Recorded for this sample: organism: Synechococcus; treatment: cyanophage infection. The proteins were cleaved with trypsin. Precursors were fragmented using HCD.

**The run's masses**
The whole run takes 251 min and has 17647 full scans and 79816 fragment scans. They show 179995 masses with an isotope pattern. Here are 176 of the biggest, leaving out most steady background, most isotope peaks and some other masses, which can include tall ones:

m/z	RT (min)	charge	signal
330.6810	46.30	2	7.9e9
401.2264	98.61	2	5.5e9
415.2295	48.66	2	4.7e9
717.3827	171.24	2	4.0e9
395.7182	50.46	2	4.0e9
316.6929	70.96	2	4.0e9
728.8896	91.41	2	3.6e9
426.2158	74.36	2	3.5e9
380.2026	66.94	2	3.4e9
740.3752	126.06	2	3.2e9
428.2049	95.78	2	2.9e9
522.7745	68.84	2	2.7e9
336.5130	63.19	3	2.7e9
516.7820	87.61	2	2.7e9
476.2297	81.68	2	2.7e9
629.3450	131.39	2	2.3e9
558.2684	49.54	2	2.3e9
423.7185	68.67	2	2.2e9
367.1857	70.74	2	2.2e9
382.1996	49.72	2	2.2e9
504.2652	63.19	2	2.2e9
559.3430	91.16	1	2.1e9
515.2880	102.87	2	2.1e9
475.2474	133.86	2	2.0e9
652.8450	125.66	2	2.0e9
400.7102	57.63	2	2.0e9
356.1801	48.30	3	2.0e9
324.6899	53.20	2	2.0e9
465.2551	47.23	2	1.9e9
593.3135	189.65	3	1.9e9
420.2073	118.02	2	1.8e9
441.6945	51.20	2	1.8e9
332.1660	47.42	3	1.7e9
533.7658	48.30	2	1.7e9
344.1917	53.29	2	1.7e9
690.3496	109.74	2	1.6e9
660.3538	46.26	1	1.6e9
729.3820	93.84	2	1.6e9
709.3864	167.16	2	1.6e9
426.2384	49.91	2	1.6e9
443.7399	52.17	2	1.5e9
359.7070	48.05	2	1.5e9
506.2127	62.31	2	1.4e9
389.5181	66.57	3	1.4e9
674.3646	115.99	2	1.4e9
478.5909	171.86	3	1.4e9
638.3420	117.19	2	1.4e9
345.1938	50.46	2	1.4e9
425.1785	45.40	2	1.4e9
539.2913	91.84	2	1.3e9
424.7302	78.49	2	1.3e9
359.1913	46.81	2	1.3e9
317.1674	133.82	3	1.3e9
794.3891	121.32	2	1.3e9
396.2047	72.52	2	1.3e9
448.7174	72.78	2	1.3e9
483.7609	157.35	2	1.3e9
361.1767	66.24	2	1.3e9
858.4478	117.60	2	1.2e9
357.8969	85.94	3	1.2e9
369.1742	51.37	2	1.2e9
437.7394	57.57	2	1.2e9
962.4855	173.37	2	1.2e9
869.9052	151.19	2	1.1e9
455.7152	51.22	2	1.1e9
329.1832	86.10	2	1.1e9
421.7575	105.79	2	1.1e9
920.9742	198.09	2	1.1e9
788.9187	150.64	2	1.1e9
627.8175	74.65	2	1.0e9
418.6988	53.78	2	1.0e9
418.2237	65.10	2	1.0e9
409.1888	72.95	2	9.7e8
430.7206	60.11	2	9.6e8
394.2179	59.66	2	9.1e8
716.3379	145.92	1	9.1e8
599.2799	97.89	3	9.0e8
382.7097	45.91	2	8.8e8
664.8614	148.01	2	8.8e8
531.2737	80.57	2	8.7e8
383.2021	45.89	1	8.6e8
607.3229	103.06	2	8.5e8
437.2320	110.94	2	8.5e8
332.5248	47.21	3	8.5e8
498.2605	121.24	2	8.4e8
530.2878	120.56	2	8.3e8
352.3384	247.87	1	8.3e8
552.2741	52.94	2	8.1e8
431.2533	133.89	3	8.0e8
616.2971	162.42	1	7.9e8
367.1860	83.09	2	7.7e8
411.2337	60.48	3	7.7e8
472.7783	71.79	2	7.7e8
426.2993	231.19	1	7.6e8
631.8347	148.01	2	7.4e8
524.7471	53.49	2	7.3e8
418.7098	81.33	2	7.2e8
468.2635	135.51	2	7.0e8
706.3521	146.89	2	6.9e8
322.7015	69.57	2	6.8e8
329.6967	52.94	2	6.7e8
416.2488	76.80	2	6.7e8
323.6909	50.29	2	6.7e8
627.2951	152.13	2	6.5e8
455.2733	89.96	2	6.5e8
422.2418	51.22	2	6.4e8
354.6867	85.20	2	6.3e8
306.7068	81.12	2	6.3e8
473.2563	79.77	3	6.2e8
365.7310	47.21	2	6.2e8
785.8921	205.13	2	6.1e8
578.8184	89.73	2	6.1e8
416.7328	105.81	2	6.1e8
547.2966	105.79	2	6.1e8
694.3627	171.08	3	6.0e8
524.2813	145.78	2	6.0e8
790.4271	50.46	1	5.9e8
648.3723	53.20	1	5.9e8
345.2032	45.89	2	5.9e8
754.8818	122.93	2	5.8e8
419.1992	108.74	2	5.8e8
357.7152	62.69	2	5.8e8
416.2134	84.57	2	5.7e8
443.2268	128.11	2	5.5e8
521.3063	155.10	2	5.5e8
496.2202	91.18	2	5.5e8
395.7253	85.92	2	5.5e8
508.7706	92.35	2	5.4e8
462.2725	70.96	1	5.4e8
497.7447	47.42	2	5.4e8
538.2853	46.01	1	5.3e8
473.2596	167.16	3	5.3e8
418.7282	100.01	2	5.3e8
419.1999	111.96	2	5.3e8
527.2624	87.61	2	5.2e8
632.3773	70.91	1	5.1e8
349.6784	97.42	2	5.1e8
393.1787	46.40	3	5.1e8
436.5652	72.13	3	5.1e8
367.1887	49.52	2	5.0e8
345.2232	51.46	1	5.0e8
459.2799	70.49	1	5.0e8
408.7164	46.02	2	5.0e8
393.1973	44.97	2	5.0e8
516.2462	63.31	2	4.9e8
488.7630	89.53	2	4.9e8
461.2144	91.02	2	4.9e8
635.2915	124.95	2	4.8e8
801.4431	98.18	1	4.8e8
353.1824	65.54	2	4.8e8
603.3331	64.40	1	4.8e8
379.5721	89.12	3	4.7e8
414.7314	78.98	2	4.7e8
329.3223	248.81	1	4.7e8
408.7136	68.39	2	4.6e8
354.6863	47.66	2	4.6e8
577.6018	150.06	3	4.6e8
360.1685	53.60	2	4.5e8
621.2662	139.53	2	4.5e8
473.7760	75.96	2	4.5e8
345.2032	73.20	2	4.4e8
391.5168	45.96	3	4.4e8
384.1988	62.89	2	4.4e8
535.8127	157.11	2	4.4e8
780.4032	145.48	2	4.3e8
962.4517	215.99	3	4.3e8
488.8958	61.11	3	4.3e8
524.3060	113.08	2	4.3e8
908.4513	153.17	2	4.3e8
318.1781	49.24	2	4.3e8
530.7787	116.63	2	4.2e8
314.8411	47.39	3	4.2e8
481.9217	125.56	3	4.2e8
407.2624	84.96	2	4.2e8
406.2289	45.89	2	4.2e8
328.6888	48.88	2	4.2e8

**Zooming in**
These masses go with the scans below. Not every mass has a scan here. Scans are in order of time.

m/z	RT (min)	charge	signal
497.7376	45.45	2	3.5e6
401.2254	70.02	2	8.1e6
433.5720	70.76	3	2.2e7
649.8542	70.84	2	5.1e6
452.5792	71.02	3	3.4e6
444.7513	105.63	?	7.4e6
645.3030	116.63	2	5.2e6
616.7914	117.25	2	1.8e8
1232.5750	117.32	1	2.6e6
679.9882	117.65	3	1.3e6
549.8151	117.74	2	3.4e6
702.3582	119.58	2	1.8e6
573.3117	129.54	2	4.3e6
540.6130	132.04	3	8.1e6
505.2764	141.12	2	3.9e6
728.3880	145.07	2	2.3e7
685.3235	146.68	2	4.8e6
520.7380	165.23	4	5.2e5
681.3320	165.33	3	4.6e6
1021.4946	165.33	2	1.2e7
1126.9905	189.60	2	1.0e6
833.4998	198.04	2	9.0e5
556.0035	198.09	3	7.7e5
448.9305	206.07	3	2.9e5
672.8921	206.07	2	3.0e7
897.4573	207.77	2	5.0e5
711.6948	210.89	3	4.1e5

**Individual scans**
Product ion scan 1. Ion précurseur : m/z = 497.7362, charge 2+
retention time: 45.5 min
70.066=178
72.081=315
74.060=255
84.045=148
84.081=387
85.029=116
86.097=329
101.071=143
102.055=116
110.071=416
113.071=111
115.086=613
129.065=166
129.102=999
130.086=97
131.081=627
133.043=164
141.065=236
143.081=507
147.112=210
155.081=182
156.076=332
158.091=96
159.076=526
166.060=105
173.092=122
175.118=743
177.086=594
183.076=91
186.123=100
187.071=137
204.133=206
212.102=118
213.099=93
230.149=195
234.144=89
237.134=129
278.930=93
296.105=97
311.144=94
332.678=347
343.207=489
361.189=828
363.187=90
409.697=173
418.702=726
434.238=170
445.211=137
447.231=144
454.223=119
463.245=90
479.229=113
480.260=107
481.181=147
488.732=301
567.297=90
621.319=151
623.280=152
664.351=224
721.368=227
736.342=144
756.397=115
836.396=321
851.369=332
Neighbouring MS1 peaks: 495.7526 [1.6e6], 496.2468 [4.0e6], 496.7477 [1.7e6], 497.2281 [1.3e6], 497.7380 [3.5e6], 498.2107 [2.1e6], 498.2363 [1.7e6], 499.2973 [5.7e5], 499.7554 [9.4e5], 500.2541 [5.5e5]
Identified fragments: 175.118 y1 | 343.207 y3 | 480.260 y4 | 567.297 y5 | 664.351 y6 | 332.678 y6++ | 721.368 y7 | 361.189 y7++ | 836.396 y8 | 418.702 y8++ | 454.223 y9++ | 159.076 b2 | 158.091 y1-NH3 | 409.697 y8-H2O++ | 445.211 y9-H2O++ | 141.065 b2-H2O | 131.081 a2 | 488.732 parent-H2O++ | 155.081 internal-GP | 187.071 internal-AN(deam) | 70.066 imm. P | 110.071 imm. H
Top candidate: SAN(deam)GPSHPAR [99%]

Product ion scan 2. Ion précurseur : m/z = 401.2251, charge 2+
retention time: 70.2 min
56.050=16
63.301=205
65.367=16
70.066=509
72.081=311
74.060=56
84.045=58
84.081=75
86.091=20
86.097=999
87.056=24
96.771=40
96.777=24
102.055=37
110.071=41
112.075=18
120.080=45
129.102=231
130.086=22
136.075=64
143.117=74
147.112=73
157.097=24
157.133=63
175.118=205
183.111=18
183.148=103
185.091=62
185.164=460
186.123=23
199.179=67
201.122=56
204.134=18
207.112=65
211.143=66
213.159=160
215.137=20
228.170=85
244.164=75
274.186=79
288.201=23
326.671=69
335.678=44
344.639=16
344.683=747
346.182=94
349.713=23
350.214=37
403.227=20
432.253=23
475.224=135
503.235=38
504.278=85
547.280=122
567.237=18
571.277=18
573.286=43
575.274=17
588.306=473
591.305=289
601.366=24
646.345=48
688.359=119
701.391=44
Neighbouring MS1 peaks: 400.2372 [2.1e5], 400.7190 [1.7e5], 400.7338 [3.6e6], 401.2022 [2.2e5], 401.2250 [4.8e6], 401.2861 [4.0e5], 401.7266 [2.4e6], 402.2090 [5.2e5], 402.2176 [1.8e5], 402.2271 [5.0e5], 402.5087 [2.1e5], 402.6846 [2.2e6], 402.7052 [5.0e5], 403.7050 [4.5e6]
Identified fragments: 175.118 y1 | 274.186 y2 | 403.227 y3 | 504.278 y4 | 591.305 y5 | 688.359 y6 | 344.683 y6++ | 211.143 b2 | 335.678 y6-H2O++ | 183.148 a2 | 157.097 internal-PS-CO | 185.091 internal-PS | 70.066 imm. P | 72.081 imm. V | 74.060 imm. T | 84.045 imm. E-H2O | 86.097 imm. L/I | 102.055 imm. E
Top candidate: LPSTEVR [99%]

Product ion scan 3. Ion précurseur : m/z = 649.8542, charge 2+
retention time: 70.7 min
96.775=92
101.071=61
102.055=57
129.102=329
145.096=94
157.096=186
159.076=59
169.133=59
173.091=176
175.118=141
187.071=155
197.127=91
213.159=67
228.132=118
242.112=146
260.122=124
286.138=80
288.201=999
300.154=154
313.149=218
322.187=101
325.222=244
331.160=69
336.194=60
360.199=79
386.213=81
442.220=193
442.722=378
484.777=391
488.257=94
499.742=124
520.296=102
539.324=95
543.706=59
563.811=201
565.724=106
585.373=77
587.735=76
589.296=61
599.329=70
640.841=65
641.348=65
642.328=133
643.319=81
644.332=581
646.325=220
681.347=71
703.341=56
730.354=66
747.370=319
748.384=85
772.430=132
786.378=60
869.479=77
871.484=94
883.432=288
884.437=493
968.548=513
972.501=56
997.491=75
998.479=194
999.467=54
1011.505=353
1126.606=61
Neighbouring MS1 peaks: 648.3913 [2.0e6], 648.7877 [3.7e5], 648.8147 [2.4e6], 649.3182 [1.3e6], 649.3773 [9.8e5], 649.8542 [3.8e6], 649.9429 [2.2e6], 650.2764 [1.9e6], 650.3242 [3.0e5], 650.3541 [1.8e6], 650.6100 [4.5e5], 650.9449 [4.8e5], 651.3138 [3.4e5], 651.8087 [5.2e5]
Identified fragments: 175.118 y1 | 288.201 y2 | 644.332 y6 | 772.430 y7 | 968.548 y9 | 484.777 y9++ | 520.296 y10++ | 1126.606 y11 | 563.811 y11++ | 599.329 y12++ | 173.091 b2 | 260.122 b3 | 331.160 b4 | 1011.505 b11 | 242.112 b3-H2O | 313.149 b4-H2O | 145.096 a2 | 640.841 parent-H2O++ | 159.076 internal-AS | 169.133 internal-PV-CO | 197.127 internal-PV | 325.222 internal-PVK | 641.348 parent-H2O++ isotope
Top candidate: TASAPVKPGSDLR [99%]
Likely also present: DAINPGSQQGPGR (2+), giving 187.071 b2 | 300.154 b3 | 386.213 y4 | 642.328 y6 | 786.378 y8 | 883.432 y9

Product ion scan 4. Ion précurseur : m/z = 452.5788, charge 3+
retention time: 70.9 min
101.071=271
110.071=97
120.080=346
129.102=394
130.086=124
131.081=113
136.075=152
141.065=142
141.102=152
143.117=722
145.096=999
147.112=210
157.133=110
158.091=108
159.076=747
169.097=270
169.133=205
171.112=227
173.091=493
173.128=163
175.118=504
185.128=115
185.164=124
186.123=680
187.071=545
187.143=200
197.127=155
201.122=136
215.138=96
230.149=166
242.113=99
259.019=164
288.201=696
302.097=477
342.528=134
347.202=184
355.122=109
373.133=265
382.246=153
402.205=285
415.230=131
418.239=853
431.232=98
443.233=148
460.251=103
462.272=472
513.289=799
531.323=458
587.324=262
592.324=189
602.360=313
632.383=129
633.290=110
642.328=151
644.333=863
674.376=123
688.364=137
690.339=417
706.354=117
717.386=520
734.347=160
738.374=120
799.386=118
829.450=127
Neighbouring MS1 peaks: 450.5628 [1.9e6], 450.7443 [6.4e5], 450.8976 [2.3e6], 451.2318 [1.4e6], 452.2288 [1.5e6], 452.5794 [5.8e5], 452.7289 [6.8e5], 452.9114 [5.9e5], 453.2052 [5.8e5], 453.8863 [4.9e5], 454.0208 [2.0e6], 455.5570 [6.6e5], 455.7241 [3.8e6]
Against scan 3, the neutral mass is about 57.02 Da heavier. Recurring here: scan 3's b2, y1, y2 and y6. Shifted by that mass, divided by the ion's charge: that scan's y7 to 829.450, y9++ to 513.289, y11++ to 592.324.
Identified fragments: 175.118 y1 | 288.201 y2 | 644.333 y6 | 829.450 y7 | 415.230 y7++ | 513.289 y9++ | 592.324 y11++ | 173.091 b2 | 158.091 y1-NH3 | 242.113 b3-H2O | 145.096 a2 | 382.246 internal-PVK(cam)
Top candidate: TASAPVK(cam)PGSDLR [75%] or something unlisted [25%]

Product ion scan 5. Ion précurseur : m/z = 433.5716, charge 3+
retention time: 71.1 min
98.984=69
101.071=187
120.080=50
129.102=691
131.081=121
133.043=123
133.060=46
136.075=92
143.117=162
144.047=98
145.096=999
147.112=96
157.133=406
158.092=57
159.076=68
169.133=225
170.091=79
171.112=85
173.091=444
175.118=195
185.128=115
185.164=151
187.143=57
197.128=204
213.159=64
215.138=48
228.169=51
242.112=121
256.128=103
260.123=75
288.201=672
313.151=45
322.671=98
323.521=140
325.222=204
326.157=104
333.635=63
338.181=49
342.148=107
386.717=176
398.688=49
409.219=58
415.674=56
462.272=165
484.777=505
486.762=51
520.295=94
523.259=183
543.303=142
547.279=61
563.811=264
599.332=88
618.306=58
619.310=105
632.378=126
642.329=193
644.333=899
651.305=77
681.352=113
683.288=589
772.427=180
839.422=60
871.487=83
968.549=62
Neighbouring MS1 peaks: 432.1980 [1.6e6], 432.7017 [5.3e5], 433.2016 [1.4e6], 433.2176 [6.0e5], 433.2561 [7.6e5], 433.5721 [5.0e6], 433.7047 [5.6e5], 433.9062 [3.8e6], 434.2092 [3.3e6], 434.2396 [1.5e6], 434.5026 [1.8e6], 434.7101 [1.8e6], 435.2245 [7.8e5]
Same neutral mass as scan 3, in a different charge state and at about the same time. The peaks in common include scan 3's y2, y6, y7, y9, y9++, y10++, y11++ and y12++.
Identified fragments: 175.118 y1 | 288.201 y2 | 547.279 y5 | 644.333 y6 | 322.671 y6++ | 772.427 y7 | 386.717 y7++ | 871.487 y8 | 968.549 y9 | 484.777 y9++ | 520.295 y10++ | 563.811 y11++ | 599.332 y12++ | 173.091 b2 | 260.123 b3 | 158.092 y1-NH3 | 242.112 b3-H2O | 313.151 b4-H2O | 145.096 a2 | 131.081 internal-AS-CO | 159.076 internal-AS | 169.133 internal-PV-CO | 197.128 internal-PV | 228.169 internal-VK | 256.128 internal-SAP | 325.222 internal-PVK
Top candidate: TASAPVKPGSDLR [99%]

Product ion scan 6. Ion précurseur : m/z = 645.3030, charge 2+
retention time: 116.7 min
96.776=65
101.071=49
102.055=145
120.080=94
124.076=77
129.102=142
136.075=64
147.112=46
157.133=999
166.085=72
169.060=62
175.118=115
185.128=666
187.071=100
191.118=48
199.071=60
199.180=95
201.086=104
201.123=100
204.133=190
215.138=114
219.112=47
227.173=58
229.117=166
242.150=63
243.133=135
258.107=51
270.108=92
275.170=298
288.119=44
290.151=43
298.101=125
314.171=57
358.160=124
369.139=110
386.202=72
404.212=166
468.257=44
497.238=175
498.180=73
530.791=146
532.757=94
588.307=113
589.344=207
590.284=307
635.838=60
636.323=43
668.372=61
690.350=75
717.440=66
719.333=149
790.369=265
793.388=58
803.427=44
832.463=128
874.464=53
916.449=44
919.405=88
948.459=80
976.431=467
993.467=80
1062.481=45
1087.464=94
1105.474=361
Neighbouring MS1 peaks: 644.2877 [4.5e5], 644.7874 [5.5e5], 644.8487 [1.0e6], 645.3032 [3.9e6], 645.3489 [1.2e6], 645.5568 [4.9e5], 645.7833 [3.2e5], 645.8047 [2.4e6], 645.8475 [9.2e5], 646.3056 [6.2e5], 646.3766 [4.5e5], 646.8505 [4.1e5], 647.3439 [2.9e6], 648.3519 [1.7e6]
Identified fragments: 204.133 y1 | 275.170 y2 | 404.212 y3 | 590.284 y4 | 719.333 y5 | 790.369 y6 | 919.405 y7 | 976.431 y8 | 1105.474 y9 | 185.128 b2 | 314.171 b3 | 386.202 y3-H2O | 1087.464 y9-H2O | 157.133 a2 | 169.060 internal-EG-H2O | 187.071 internal-EG | 201.086 internal-EA | 215.138 internal-LE-CO | 243.133 internal-LE | 258.107 internal-GEA | 102.055 imm. E
Top candidate: ALEGEAEWEAK(cam) [45%] or ALEGEAEWE(cam)AK [20%] or something unlisted [35%]
Localization is not certain.

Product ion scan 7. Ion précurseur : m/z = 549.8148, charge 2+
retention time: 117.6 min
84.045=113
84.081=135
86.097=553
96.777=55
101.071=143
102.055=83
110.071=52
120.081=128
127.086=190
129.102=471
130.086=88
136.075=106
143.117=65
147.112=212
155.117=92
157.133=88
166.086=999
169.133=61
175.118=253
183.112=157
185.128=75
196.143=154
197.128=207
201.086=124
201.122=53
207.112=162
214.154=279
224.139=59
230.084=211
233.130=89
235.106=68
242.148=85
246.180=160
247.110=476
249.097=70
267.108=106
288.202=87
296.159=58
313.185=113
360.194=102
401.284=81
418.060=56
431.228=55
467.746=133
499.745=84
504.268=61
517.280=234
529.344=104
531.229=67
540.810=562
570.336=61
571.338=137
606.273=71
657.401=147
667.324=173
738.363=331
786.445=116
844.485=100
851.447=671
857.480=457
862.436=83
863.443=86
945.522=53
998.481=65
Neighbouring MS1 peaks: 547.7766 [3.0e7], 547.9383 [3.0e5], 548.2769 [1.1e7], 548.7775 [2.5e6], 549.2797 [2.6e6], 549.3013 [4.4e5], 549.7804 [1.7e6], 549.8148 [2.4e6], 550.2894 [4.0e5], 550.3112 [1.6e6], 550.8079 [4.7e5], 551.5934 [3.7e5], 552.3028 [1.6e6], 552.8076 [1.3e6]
Identified fragments: 175.118 y1 | 288.202 y2 | 401.284 y3 | 529.344 y4 | 657.401 y5 | 786.445 y6 | 857.480 y7 | 242.148 b2 | 313.185 b3 | 224.139 b2-H2O | 296.159 b3-NH3 | 101.071 a1 | 214.154 a2 | 540.810 parent-H2O++ | 84.045 imm. E-H2O | 86.097 imm. L/I | 102.055 imm. E
Top candidate: QIAEQQLLR [99%]

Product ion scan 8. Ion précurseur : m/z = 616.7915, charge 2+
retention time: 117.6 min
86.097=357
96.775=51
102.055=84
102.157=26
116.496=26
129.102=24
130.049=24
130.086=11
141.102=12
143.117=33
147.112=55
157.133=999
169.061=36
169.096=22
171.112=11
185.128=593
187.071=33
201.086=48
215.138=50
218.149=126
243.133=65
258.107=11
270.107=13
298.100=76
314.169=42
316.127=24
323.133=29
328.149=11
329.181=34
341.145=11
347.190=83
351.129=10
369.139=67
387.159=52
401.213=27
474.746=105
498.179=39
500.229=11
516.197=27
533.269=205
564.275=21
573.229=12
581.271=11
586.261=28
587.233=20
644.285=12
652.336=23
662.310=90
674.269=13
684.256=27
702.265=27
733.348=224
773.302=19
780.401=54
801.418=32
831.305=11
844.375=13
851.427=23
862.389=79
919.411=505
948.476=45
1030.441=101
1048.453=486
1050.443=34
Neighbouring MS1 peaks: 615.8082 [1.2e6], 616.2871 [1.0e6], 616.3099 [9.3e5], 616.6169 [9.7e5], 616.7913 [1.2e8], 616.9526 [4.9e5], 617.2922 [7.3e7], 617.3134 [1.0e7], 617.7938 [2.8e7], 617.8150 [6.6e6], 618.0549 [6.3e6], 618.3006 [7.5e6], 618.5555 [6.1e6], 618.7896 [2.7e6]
Identified fragments: 147.112 y1 | 218.149 y2 | 347.190 y3 | 533.269 y4 | 662.310 y5 | 733.348 y6 | 862.389 y7 | 919.411 y8 | 1048.453 y9 | 581.271 y10++ | 185.128 b2 | 314.169 b3 | 500.229 b5 | 129.102 y1-H2O | 130.086 y1-NH3 | 329.181 y3-H2O | 844.375 y7-H2O | 1030.441 y9-H2O | 157.133 a2 | 169.061 internal-EG-H2O | 187.071 internal-EG | 201.086 internal-EA | 215.138 internal-LE-CO | 243.133 internal-LE | 258.107 internal-GEA | 316.127 internal-EW | 86.097 imm. L/I | 102.055 imm. E
Top candidate: ALEGEAEWEAK [99%]

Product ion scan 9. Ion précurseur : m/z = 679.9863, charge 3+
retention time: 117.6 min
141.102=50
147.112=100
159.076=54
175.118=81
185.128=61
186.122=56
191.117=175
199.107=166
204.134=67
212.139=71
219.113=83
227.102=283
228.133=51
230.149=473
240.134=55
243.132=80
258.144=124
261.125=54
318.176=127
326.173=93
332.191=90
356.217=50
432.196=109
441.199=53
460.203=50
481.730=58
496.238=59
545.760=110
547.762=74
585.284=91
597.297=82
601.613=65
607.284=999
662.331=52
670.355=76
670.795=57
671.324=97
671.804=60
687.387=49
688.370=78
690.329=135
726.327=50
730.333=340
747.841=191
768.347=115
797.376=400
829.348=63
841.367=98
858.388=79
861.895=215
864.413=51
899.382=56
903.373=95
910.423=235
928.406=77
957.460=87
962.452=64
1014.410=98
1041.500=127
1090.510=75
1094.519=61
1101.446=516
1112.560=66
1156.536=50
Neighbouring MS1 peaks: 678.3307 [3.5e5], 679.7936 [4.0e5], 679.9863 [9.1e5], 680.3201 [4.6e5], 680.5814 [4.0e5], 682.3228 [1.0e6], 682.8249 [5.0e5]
Identified fragments: 147.112 y1 | 332.191 y3 | 730.333 y7 | 858.388 y8 | 957.460 y9 | 1094.519 y10 | 547.762 y10++ | 597.297 y11++ | 690.329 y13++ | 747.841 y14++ | 797.376 y15++ | 861.895 y16++ | 910.423 y17++ | 607.284 y17+++ | 219.113 b2 | 258.144 y2-NH3 | 841.367 y8-NH3 | 191.117 a2 | 441.199 internal-PEVD
Top candidate: FAPEVDGEVHVQPGEDGQK [99%]

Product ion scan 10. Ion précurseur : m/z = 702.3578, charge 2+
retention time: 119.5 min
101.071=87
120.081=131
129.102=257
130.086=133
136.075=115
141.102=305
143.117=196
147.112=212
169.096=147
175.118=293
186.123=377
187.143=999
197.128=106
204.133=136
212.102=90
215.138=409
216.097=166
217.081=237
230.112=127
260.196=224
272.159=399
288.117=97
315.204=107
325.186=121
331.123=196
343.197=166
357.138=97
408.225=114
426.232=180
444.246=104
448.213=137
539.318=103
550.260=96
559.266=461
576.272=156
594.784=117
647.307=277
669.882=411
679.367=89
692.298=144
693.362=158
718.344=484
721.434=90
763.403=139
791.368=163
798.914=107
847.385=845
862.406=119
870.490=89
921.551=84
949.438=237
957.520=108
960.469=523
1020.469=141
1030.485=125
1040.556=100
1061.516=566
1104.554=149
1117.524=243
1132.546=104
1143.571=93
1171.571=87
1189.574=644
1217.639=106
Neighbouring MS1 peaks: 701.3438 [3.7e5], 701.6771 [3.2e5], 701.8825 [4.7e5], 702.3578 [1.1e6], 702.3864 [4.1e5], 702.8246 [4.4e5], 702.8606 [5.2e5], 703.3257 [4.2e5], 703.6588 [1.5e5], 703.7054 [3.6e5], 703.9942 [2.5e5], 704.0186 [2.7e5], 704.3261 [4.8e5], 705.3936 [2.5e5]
Identified fragments: 175.118 y1 | 448.213 y4 | 576.272 y5 | 647.307 y6 | 718.344 y7 | 847.385 y8 | 960.469 y9 | 1061.516 y10 | 1132.546 y11 | 1189.574 y12 | 215.138 b2 | 272.159 b3 | 343.197 b4 | 444.246 b5 | 1171.571 y12-H2O | 197.128 b2-H2O | 325.186 b4-H2O | 426.232 b5-H2O | 539.318 b6-H2O | 187.143 a2 | 315.204 a4 | 212.102 internal-QT-H2O | 230.112 internal-QT | 101.071 imm. Q
Top candidate: TLGATIEAAQTGDR [99%]

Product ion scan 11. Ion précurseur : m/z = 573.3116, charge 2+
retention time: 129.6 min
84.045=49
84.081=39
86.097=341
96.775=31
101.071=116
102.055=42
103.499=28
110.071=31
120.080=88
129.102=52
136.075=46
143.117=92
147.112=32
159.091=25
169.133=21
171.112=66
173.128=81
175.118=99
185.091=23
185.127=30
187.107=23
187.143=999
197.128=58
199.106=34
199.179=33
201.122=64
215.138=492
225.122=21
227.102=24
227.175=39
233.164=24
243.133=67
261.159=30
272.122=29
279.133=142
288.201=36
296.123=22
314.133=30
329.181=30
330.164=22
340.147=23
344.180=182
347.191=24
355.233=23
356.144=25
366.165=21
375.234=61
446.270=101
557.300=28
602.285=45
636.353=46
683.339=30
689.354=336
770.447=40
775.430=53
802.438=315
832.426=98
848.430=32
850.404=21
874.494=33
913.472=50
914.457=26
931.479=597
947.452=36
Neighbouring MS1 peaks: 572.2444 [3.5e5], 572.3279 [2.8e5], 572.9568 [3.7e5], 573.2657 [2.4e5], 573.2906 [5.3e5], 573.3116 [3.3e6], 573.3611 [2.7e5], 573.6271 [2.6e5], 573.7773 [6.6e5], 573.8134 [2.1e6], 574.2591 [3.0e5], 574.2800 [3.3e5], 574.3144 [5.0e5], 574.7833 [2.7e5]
Identified fragments: 175.118 y1 | 288.201 y2 | 375.234 y3 | 446.270 y4 | 689.354 y6 | 802.438 y7 | 931.479 y8 | 215.138 b2 | 344.180 b3 | 557.300 y5-NH3 | 913.472 y8-H2O | 914.457 y8-NH3 | 197.128 b2-H2O | 187.143 a2 | 173.128 internal-SL-CO | 201.122 internal-SL | 225.122 internal-LE-H2O | 243.133 internal-LE | 84.045 imm. E-H2O | 86.097 imm. L/I | 101.071 imm. Q | 102.055 imm. E
Top candidate: TLEIDQASLR [99%]

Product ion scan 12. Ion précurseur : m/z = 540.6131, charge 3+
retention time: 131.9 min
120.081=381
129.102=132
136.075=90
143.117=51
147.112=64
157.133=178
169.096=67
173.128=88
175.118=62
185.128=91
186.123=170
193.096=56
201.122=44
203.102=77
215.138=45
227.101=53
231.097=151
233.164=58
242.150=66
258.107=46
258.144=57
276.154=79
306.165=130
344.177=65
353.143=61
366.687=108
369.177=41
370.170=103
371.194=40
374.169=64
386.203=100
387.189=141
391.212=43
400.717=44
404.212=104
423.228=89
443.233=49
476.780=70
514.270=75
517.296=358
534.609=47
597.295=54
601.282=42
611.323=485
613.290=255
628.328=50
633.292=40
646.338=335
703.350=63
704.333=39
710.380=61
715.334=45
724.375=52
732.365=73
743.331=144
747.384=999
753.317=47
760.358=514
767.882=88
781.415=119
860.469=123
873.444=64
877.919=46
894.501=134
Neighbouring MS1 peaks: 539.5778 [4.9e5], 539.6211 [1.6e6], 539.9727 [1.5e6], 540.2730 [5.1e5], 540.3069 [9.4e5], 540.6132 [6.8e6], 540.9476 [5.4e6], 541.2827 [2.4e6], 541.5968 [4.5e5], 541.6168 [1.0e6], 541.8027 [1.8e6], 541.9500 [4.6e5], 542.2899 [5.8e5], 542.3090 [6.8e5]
Identified fragments: 147.112 y1 | 276.154 y2 | 404.212 y3 | 517.296 y4 | 646.338 y5 | 747.384 y6 | 860.469 y7 | 613.290 b5 | 760.358 b6 | 873.444 b7 | 129.102 y1-H2O | 258.144 y2-H2O | 386.203 y3-H2O | 387.189 y3-NH3 | 628.328 y5-H2O | 370.170 b3-NH3 | 743.331 b6-NH3 | 732.365 a6 | 534.609 parent-H2O+++ | 203.102 internal-TE-CO | 215.138 internal-IT | 227.101 internal-PE | 231.097 internal-TE | 242.150 internal-IQ | 258.107 internal-QE | 371.194 internal-EIQ | 374.169 internal-PEF | 120.081 imm. F
Top candidate: (cam)-SNKPEFITEIQEK [50%] or SNK(cam)PEFITEIQEK [20%] or something unlisted [30%]
Localization is not certain.

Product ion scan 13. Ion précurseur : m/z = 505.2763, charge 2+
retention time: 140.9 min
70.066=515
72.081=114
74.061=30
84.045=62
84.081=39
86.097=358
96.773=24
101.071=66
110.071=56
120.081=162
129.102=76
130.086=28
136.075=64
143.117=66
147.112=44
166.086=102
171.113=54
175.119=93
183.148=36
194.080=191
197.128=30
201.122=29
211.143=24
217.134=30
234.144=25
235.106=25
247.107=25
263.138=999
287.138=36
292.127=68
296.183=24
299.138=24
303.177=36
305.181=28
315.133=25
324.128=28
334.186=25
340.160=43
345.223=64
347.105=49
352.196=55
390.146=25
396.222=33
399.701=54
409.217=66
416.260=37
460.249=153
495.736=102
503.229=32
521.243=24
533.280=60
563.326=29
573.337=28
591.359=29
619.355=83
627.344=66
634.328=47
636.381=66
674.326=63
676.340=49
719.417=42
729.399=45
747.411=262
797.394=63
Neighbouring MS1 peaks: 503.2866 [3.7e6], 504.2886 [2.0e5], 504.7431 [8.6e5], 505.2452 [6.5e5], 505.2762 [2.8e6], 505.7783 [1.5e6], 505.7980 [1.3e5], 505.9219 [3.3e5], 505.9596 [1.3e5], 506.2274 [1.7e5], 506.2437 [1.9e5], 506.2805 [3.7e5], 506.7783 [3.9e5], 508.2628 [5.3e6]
Identified fragments: 166.086 y1 | 263.138 y2 | 352.196 b3 | 409.217 b4 | 619.355 b6 | 747.411 b7 | 197.128 b2-H2O | 334.186 b3-H2O | 729.399 b7-H2O | 591.359 a6 | 719.417 a7 | 183.148 internal-PL-CO | 211.143 internal-PL | 396.222 internal-GPLQ | 70.066 imm. P | 74.061 imm. T | 84.045 imm. Q-NH3 | 86.097 imm. L/I | 101.071 imm. Q | 110.071 imm. H | 120.081 imm. F
Top candidate: ITHGPLQPF [98%]

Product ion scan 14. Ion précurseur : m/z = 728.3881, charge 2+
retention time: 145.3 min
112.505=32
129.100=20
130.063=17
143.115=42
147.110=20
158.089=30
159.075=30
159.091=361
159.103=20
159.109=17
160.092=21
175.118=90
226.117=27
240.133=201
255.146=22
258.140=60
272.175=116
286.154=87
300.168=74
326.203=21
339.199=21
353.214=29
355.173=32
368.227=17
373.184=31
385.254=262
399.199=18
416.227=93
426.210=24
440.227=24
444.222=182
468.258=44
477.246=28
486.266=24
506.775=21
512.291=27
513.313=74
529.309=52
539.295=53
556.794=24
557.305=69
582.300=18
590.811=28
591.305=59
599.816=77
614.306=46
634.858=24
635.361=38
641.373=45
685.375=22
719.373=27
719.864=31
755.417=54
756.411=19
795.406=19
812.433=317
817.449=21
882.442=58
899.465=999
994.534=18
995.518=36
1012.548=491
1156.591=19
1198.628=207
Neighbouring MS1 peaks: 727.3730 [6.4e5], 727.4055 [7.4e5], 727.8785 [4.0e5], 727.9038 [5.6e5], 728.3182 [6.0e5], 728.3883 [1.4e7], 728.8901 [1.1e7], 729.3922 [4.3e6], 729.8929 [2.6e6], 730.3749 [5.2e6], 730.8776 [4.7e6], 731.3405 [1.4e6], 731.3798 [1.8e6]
Identified fragments: 175.118 y1 | 385.254 y3 | 513.313 y4 | 641.373 y5 | 755.417 y6 | 812.433 y7 | 899.465 y8 | 1012.548 y9 | 506.775 y9++ | 1198.628 y10 | 599.816 y10++ | 159.075 b2 | 258.140 b3 | 444.222 b4 | 557.305 b5 | 158.089 y1-NH3 | 368.227 y3-NH3 | 795.406 y7-NH3 | 882.442 y8-NH3 | 994.534 y9-H2O | 995.518 y9-NH3 | 590.811 y10-H2O++ | 591.305 y10-NH3++ | 240.133 b3-H2O | 426.210 b4-H2O | 539.295 b5-H2O | 416.227 a4 | 529.309 a5 | 719.373 parent-H2O++ | 226.117 internal-QP | 272.175 internal-WL-CO | 286.154 internal-VW | 300.168 internal-WL | 339.199 internal-QPL | 355.173 internal-SVW-H2O | 373.184 internal-SVW | 486.266 internal-SVWL | 159.091 imm. W | 160.092 imm. W isotope
Top candidate: ASVWLSGNQQPLR [99%]

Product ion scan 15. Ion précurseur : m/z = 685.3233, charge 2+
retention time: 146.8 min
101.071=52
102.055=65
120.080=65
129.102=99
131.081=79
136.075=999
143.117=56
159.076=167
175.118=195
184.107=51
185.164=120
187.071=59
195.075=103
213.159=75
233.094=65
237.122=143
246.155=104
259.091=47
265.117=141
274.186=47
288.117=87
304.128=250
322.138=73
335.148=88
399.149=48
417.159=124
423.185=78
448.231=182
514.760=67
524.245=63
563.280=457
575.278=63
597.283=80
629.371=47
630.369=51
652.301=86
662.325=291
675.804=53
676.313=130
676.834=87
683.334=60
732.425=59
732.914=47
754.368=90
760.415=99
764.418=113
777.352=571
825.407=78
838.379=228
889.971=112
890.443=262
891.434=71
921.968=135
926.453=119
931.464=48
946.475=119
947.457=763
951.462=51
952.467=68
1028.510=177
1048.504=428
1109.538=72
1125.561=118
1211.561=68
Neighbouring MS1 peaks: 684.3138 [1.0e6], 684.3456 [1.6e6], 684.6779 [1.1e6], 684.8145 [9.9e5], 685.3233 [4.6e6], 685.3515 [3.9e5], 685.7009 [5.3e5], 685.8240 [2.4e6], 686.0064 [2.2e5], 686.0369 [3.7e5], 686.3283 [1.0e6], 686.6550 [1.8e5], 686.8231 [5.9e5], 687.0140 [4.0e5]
Identified fragments: 175.118 y1 | 335.148 y2 | 448.231 y3 | 662.325 y5 | 777.352 y6 | 890.443 y7 | 947.457 y8 | 1048.504 y9 | 1211.561 y10 | 159.076 b2 | 322.138 b3 | 423.185 b4 | 597.283 y10-H2O++ | 304.128 b3-H2O | 575.278 b6-H2O | 131.081 a2 | 676.313 parent-H2O++ | 237.122 internal-TY-CO | 265.117 internal-TY | 136.075 imm. Y
Top candidate: GTYTGLDVDIC(cam)R [99%]
Likely also present: KPEGEAAAATPPADDLVWGR (3+), giving 630.369 y5 | 683.334 b7 | 754.368 b8 | 825.407 b9 | 926.453 b10 | 931.464 y8 | 1028.510 y9 | 1125.561 y10

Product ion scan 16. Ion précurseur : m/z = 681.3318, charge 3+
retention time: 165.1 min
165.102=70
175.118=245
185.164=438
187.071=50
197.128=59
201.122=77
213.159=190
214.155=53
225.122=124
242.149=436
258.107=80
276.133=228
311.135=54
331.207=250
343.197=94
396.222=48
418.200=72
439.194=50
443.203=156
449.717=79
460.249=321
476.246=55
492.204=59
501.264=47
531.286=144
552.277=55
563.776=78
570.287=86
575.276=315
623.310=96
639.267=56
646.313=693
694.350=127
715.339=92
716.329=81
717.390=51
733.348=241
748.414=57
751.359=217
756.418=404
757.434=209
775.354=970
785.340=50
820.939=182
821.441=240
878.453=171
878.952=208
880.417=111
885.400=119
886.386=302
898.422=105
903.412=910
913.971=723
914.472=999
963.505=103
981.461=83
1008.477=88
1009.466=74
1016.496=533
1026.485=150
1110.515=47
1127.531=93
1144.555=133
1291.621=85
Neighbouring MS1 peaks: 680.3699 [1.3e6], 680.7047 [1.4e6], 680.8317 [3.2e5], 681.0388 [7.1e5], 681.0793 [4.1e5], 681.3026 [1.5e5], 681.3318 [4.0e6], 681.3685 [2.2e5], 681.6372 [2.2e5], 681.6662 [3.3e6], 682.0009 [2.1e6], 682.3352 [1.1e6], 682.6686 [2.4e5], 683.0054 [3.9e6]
Identified fragments: 175.118 y1 | 331.207 y3 | 460.249 y4 | 575.276 y5 | 646.313 y6 | 775.354 y7 | 903.412 y8 | 1016.496 y9 | 1144.555 y10 | 1291.621 y11 | 242.149 b2 | 343.197 b3 | 501.264 b5 | 751.359 b7 | 898.422 b8 | 1026.485 b9 | 885.400 y8-H2O | 886.386 y8-NH3 | 443.203 y8-H2O++ | 1127.531 y10-NH3 | 563.776 y10-H2O++ | 225.122 b2-NH3 | 396.222 b4-H2O | 570.287 b6-H2O | 733.348 b7-H2O | 880.417 b8-H2O | 1008.477 b9-H2O | 1009.466 b9-NH3 | 214.155 a2 | 187.071 internal-AD | 258.107 internal-QE | 276.133 internal-FQ | 311.135 internal-YF | 439.194 internal-YFQ | 552.277 internal-YFQL
Top candidate: LQTASSYFQLQEADEGVR [99%]

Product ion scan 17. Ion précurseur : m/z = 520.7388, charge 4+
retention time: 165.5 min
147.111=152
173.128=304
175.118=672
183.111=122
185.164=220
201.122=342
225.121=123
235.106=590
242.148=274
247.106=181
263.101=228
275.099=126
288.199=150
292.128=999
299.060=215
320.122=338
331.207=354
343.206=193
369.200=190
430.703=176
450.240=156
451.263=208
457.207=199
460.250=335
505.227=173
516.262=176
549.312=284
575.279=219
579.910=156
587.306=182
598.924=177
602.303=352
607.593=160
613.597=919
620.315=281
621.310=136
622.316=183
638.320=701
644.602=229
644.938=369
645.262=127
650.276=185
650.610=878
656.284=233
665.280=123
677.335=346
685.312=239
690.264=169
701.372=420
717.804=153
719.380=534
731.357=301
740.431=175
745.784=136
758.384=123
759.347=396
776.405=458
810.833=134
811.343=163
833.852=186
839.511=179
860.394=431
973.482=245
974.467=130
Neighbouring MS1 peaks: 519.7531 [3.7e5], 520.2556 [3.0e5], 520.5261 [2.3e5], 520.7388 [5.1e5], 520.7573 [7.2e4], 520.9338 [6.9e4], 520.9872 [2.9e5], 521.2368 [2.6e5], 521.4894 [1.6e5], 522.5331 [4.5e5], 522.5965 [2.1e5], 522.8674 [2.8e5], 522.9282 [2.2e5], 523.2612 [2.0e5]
Identified fragments: 175.118 y1 | 331.207 y3 | 460.250 y4 | 575.279 y5 | 833.852 y14++ | 242.148 b2 | 656.284 y11-H2O++ | 225.121 b2-NH3
Top candidate: LQTASSYFQLQEADEGVR plus a calcium ion in place of two protons (+37.947 Da), site not determined [40%] or something unlisted [60%]

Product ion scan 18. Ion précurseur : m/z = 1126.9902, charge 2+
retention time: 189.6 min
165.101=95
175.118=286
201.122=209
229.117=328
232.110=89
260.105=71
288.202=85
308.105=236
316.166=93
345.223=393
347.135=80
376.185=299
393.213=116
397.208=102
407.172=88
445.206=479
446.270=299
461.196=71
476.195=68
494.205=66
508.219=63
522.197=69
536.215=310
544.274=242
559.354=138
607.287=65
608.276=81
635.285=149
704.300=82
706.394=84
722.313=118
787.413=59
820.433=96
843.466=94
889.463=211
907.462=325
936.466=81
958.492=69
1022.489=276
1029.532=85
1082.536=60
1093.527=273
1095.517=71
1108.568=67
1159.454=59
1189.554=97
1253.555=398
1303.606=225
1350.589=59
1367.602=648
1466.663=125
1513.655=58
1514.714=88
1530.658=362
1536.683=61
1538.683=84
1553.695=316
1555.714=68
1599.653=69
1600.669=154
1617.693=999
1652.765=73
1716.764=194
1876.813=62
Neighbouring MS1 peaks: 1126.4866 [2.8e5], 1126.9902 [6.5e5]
Identified fragments: 175.118 y1 | 288.202 y2 | 345.223 y3 | 446.270 y4 | 559.354 y5 | 706.394 y6 | 820.433 y7 | 907.462 y8 | 1022.489 y9 | 1093.527 y10 | 1253.555 y11 | 1367.602 y12 | 1530.658 y13 | 1617.693 y14 | 1716.764 y15 | 229.117 b2 | 376.185 b3 | 536.215 b4 | 635.285 b5 | 722.313 b6 | 1159.454 b9 | 843.466 y8-CH4SO | 958.492 y9-CH4SO | 1029.532 y10-CH4SO | 1189.554 y11-CH4SO | 1303.606 y12-CH4SO | 1466.663 y13-CH4SO | 1553.695 y14-CH4SO | 1600.669 y14-NH3 | 1652.765 y15-CH4SO | 704.300 b6-H2O | 201.122 a2 | 508.219 a4 | 607.287 a5 | 232.110 internal-C(cam)V-CO | 260.105 internal-C(cam)V | 308.105 internal-FC(cam) | 347.135 internal-C(cam)VS | 407.172 internal-FC(cam)V | 494.205 internal-FC(cam)VS
Top candidate: DIFC(cam)VSYNC(cam)ADSNM(ox)LTGLR as its M+1 isotope [99%]

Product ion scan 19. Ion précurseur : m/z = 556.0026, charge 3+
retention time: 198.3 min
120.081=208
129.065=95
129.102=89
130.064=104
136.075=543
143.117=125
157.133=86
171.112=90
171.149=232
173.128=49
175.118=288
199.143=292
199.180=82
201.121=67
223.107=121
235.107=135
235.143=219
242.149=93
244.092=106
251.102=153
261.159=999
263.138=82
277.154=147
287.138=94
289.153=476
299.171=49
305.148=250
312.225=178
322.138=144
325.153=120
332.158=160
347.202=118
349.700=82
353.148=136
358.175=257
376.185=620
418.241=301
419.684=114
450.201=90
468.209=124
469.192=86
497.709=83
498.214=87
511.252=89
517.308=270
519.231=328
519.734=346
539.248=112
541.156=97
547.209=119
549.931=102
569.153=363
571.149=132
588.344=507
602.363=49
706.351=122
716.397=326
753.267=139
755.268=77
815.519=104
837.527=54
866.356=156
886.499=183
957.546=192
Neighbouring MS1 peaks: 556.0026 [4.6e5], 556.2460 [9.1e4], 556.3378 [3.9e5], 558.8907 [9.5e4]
Identified fragments: 175.118 y1 | 347.202 y3 | 418.241 y4 | 517.308 y5 | 588.344 y6 | 716.397 y7 | 886.499 y9 | 957.546 y10 | 199.143 b2 | 312.225 b3 | 837.527 b10 | 349.700 y7-H2O++ | 171.149 a2 | 242.149 internal-LGA | 299.171 internal-GLQ
Top candidate: VVILGAGVAGLQAVATAR [99%]

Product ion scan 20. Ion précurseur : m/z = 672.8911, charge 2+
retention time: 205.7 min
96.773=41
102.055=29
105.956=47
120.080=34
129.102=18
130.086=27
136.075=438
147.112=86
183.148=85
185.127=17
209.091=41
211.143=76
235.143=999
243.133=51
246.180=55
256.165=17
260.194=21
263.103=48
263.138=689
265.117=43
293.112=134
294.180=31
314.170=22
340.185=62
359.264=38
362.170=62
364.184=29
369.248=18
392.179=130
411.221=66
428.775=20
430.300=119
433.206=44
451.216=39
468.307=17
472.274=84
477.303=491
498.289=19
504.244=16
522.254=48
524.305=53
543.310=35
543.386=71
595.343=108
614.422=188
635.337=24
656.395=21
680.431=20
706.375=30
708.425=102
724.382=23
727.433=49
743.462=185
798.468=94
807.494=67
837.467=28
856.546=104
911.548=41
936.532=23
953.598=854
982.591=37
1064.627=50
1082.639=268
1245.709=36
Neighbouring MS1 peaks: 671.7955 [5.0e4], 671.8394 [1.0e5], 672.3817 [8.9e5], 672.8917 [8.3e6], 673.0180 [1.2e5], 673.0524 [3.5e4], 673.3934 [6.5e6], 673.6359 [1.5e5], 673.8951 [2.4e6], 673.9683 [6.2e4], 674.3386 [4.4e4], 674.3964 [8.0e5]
Identified fragments: 147.112 y1 | 246.180 y2 | 359.264 y3 | 430.300 y4 | 543.386 y5 | 614.422 y6 | 743.462 y7 | 856.546 y8 | 428.775 y8++ | 953.598 y9 | 477.303 y9++ | 1082.639 y10 | 1245.709 y11 | 263.138 b2 | 392.179 b3 | 129.102 y1-H2O | 130.086 y1-NH3 | 1064.627 y10-H2O | 235.143 a2 | 364.184 a3 | 183.148 internal-PL-CO | 185.127 internal-AI | 211.143 internal-PL | 243.133 internal-LE | 256.165 internal-AIA | 265.117 internal-YE-CO | 293.112 internal-YE | 314.170 internal-LEA | 340.185 internal-EPL | 369.248 internal-AIAL | 411.221 internal-PLEA | 524.305 internal-PLEAI | 595.343 internal-PLEAIA | 102.055 imm. E | 136.075 imm. Y
Top candidate: VYEPLEAIALVK [99%]
Likely also present: FDVAIAALAPDLK (2+), giving 260.194 y2 | 263.103 b2 | 362.170 b3 | 433.206 b4 | 472.274 y4 | 543.310 y5 | 656.395 y6 | 727.433 y7 | 798.468 y8 | 911.548 y9 | 982.591 y10

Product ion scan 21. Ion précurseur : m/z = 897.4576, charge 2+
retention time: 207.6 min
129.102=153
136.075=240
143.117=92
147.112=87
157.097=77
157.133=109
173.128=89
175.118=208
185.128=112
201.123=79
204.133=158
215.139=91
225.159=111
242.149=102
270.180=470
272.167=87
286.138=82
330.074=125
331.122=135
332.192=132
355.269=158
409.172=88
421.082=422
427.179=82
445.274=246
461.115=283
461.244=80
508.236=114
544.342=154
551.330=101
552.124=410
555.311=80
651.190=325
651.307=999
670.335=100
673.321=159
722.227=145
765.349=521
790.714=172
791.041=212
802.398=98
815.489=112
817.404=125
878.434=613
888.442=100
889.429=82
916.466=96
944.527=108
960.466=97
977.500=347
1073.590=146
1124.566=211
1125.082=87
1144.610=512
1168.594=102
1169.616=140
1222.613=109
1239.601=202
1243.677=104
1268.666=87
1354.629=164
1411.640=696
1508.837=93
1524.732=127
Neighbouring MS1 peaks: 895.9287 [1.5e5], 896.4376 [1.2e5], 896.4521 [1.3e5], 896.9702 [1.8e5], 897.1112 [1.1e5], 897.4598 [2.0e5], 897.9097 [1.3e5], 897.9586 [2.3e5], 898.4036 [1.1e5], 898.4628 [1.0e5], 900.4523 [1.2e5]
Identified fragments: 651.307 y5 | 765.349 y6 | 878.434 y7 | 977.500 y8 | 1124.566 y9 | 1239.601 y10 | 1354.629 y11 | 1411.640 y12 | 1524.732 y13 | 157.097 b2 | 270.180 b3 | 555.311 b6 | 670.335 b7 | 817.404 b8 | 916.466 b9 | 960.466 y8-NH3 | 129.102 a2 | 888.442 parent-H2O++ | 286.138 internal-LGD | 136.075 imm. Y
Top candidate: VGLLGDDFVLNPSYRE [99%]

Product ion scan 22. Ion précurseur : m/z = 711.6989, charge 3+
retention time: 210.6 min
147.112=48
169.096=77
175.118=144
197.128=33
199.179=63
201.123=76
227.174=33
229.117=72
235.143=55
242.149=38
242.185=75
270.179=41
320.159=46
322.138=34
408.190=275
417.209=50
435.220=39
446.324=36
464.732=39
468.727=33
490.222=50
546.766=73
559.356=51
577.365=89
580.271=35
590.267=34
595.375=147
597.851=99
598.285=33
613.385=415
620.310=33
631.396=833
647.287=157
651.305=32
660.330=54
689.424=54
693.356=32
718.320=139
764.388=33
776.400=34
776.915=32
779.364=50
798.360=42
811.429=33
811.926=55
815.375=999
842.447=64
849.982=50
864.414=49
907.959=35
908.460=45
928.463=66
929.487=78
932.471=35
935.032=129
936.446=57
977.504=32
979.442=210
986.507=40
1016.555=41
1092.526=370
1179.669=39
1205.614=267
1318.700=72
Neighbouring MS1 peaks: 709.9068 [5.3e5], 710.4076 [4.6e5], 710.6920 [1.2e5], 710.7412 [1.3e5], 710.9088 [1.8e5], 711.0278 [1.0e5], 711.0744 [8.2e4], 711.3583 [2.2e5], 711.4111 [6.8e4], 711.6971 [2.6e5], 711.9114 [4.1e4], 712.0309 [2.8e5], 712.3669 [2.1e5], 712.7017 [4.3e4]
Identified fragments: 175.118 y1 | 590.267 y4 | 647.287 y5 | 718.320 y6 | 815.375 y7 | 408.190 y7++ | 928.463 y8 | 464.732 y8++ | 229.117 b2 | 651.305 b6 | 779.364 b7 | 979.442 b9 | 490.222 b9++ | 1092.526 b10 | 546.766 b10++ | 1205.614 b11 | 1318.700 b12 | 201.123 a2 | 169.096 internal-PA | 199.179 internal-LL-CO | 227.174 internal-LL
Top candidate: DLLDGHQAELLLPAGWNDR [90%]

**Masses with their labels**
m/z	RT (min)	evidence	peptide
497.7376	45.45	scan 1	SAN(deam)GPSHPAR
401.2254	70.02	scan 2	LPSTEVR
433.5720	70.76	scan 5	TASAPVKPGSDLR
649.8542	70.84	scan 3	TASAPVKPGSDLR
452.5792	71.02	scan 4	TASAPVK(cam)PGSDLR (uncertain)
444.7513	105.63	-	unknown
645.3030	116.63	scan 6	ALEGEAEWEAK(cam) (only a guess)
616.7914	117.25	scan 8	ALEGEAEWEAK
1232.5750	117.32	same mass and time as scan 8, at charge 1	ALEGEAEWEAK
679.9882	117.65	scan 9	FAPEVDGEVHVQPGEDGQK
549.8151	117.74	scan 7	QIAEQQLLR
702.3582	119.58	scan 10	TLGATIEAAQTGDR
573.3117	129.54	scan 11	TLEIDQASLR
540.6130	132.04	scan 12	(cam)-SNKPEFITEIQEK (only a guess)
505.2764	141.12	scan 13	ITHGPLQPF
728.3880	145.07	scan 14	ASVWLSGNQQPLR
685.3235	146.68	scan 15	GTYTGLDVDIC(cam)R
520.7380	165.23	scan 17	LQTASSYFQLQEADEGVR and a calcium ion in place of two protons (+37.947 Da), position not fixed by the fragments (only a guess)
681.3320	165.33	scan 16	LQTASSYFQLQEADEGVR
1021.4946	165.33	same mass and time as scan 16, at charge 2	LQTASSYFQLQEADEGVR
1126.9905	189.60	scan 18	DIFC(cam)VSYNC(cam)ADSNM(ox)LTGLR as its M+1 isotope
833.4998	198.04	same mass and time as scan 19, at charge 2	VVILGAGVAGLQAVATAR
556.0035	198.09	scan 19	VVILGAGVAGLQAVATAR
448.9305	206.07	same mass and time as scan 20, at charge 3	VYEPLEAIALVK
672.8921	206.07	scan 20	VYEPLEAIALVK
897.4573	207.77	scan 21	VGLLGDDFVLNPSYRE
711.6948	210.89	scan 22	DLLDGHQAELLLPAGWNDR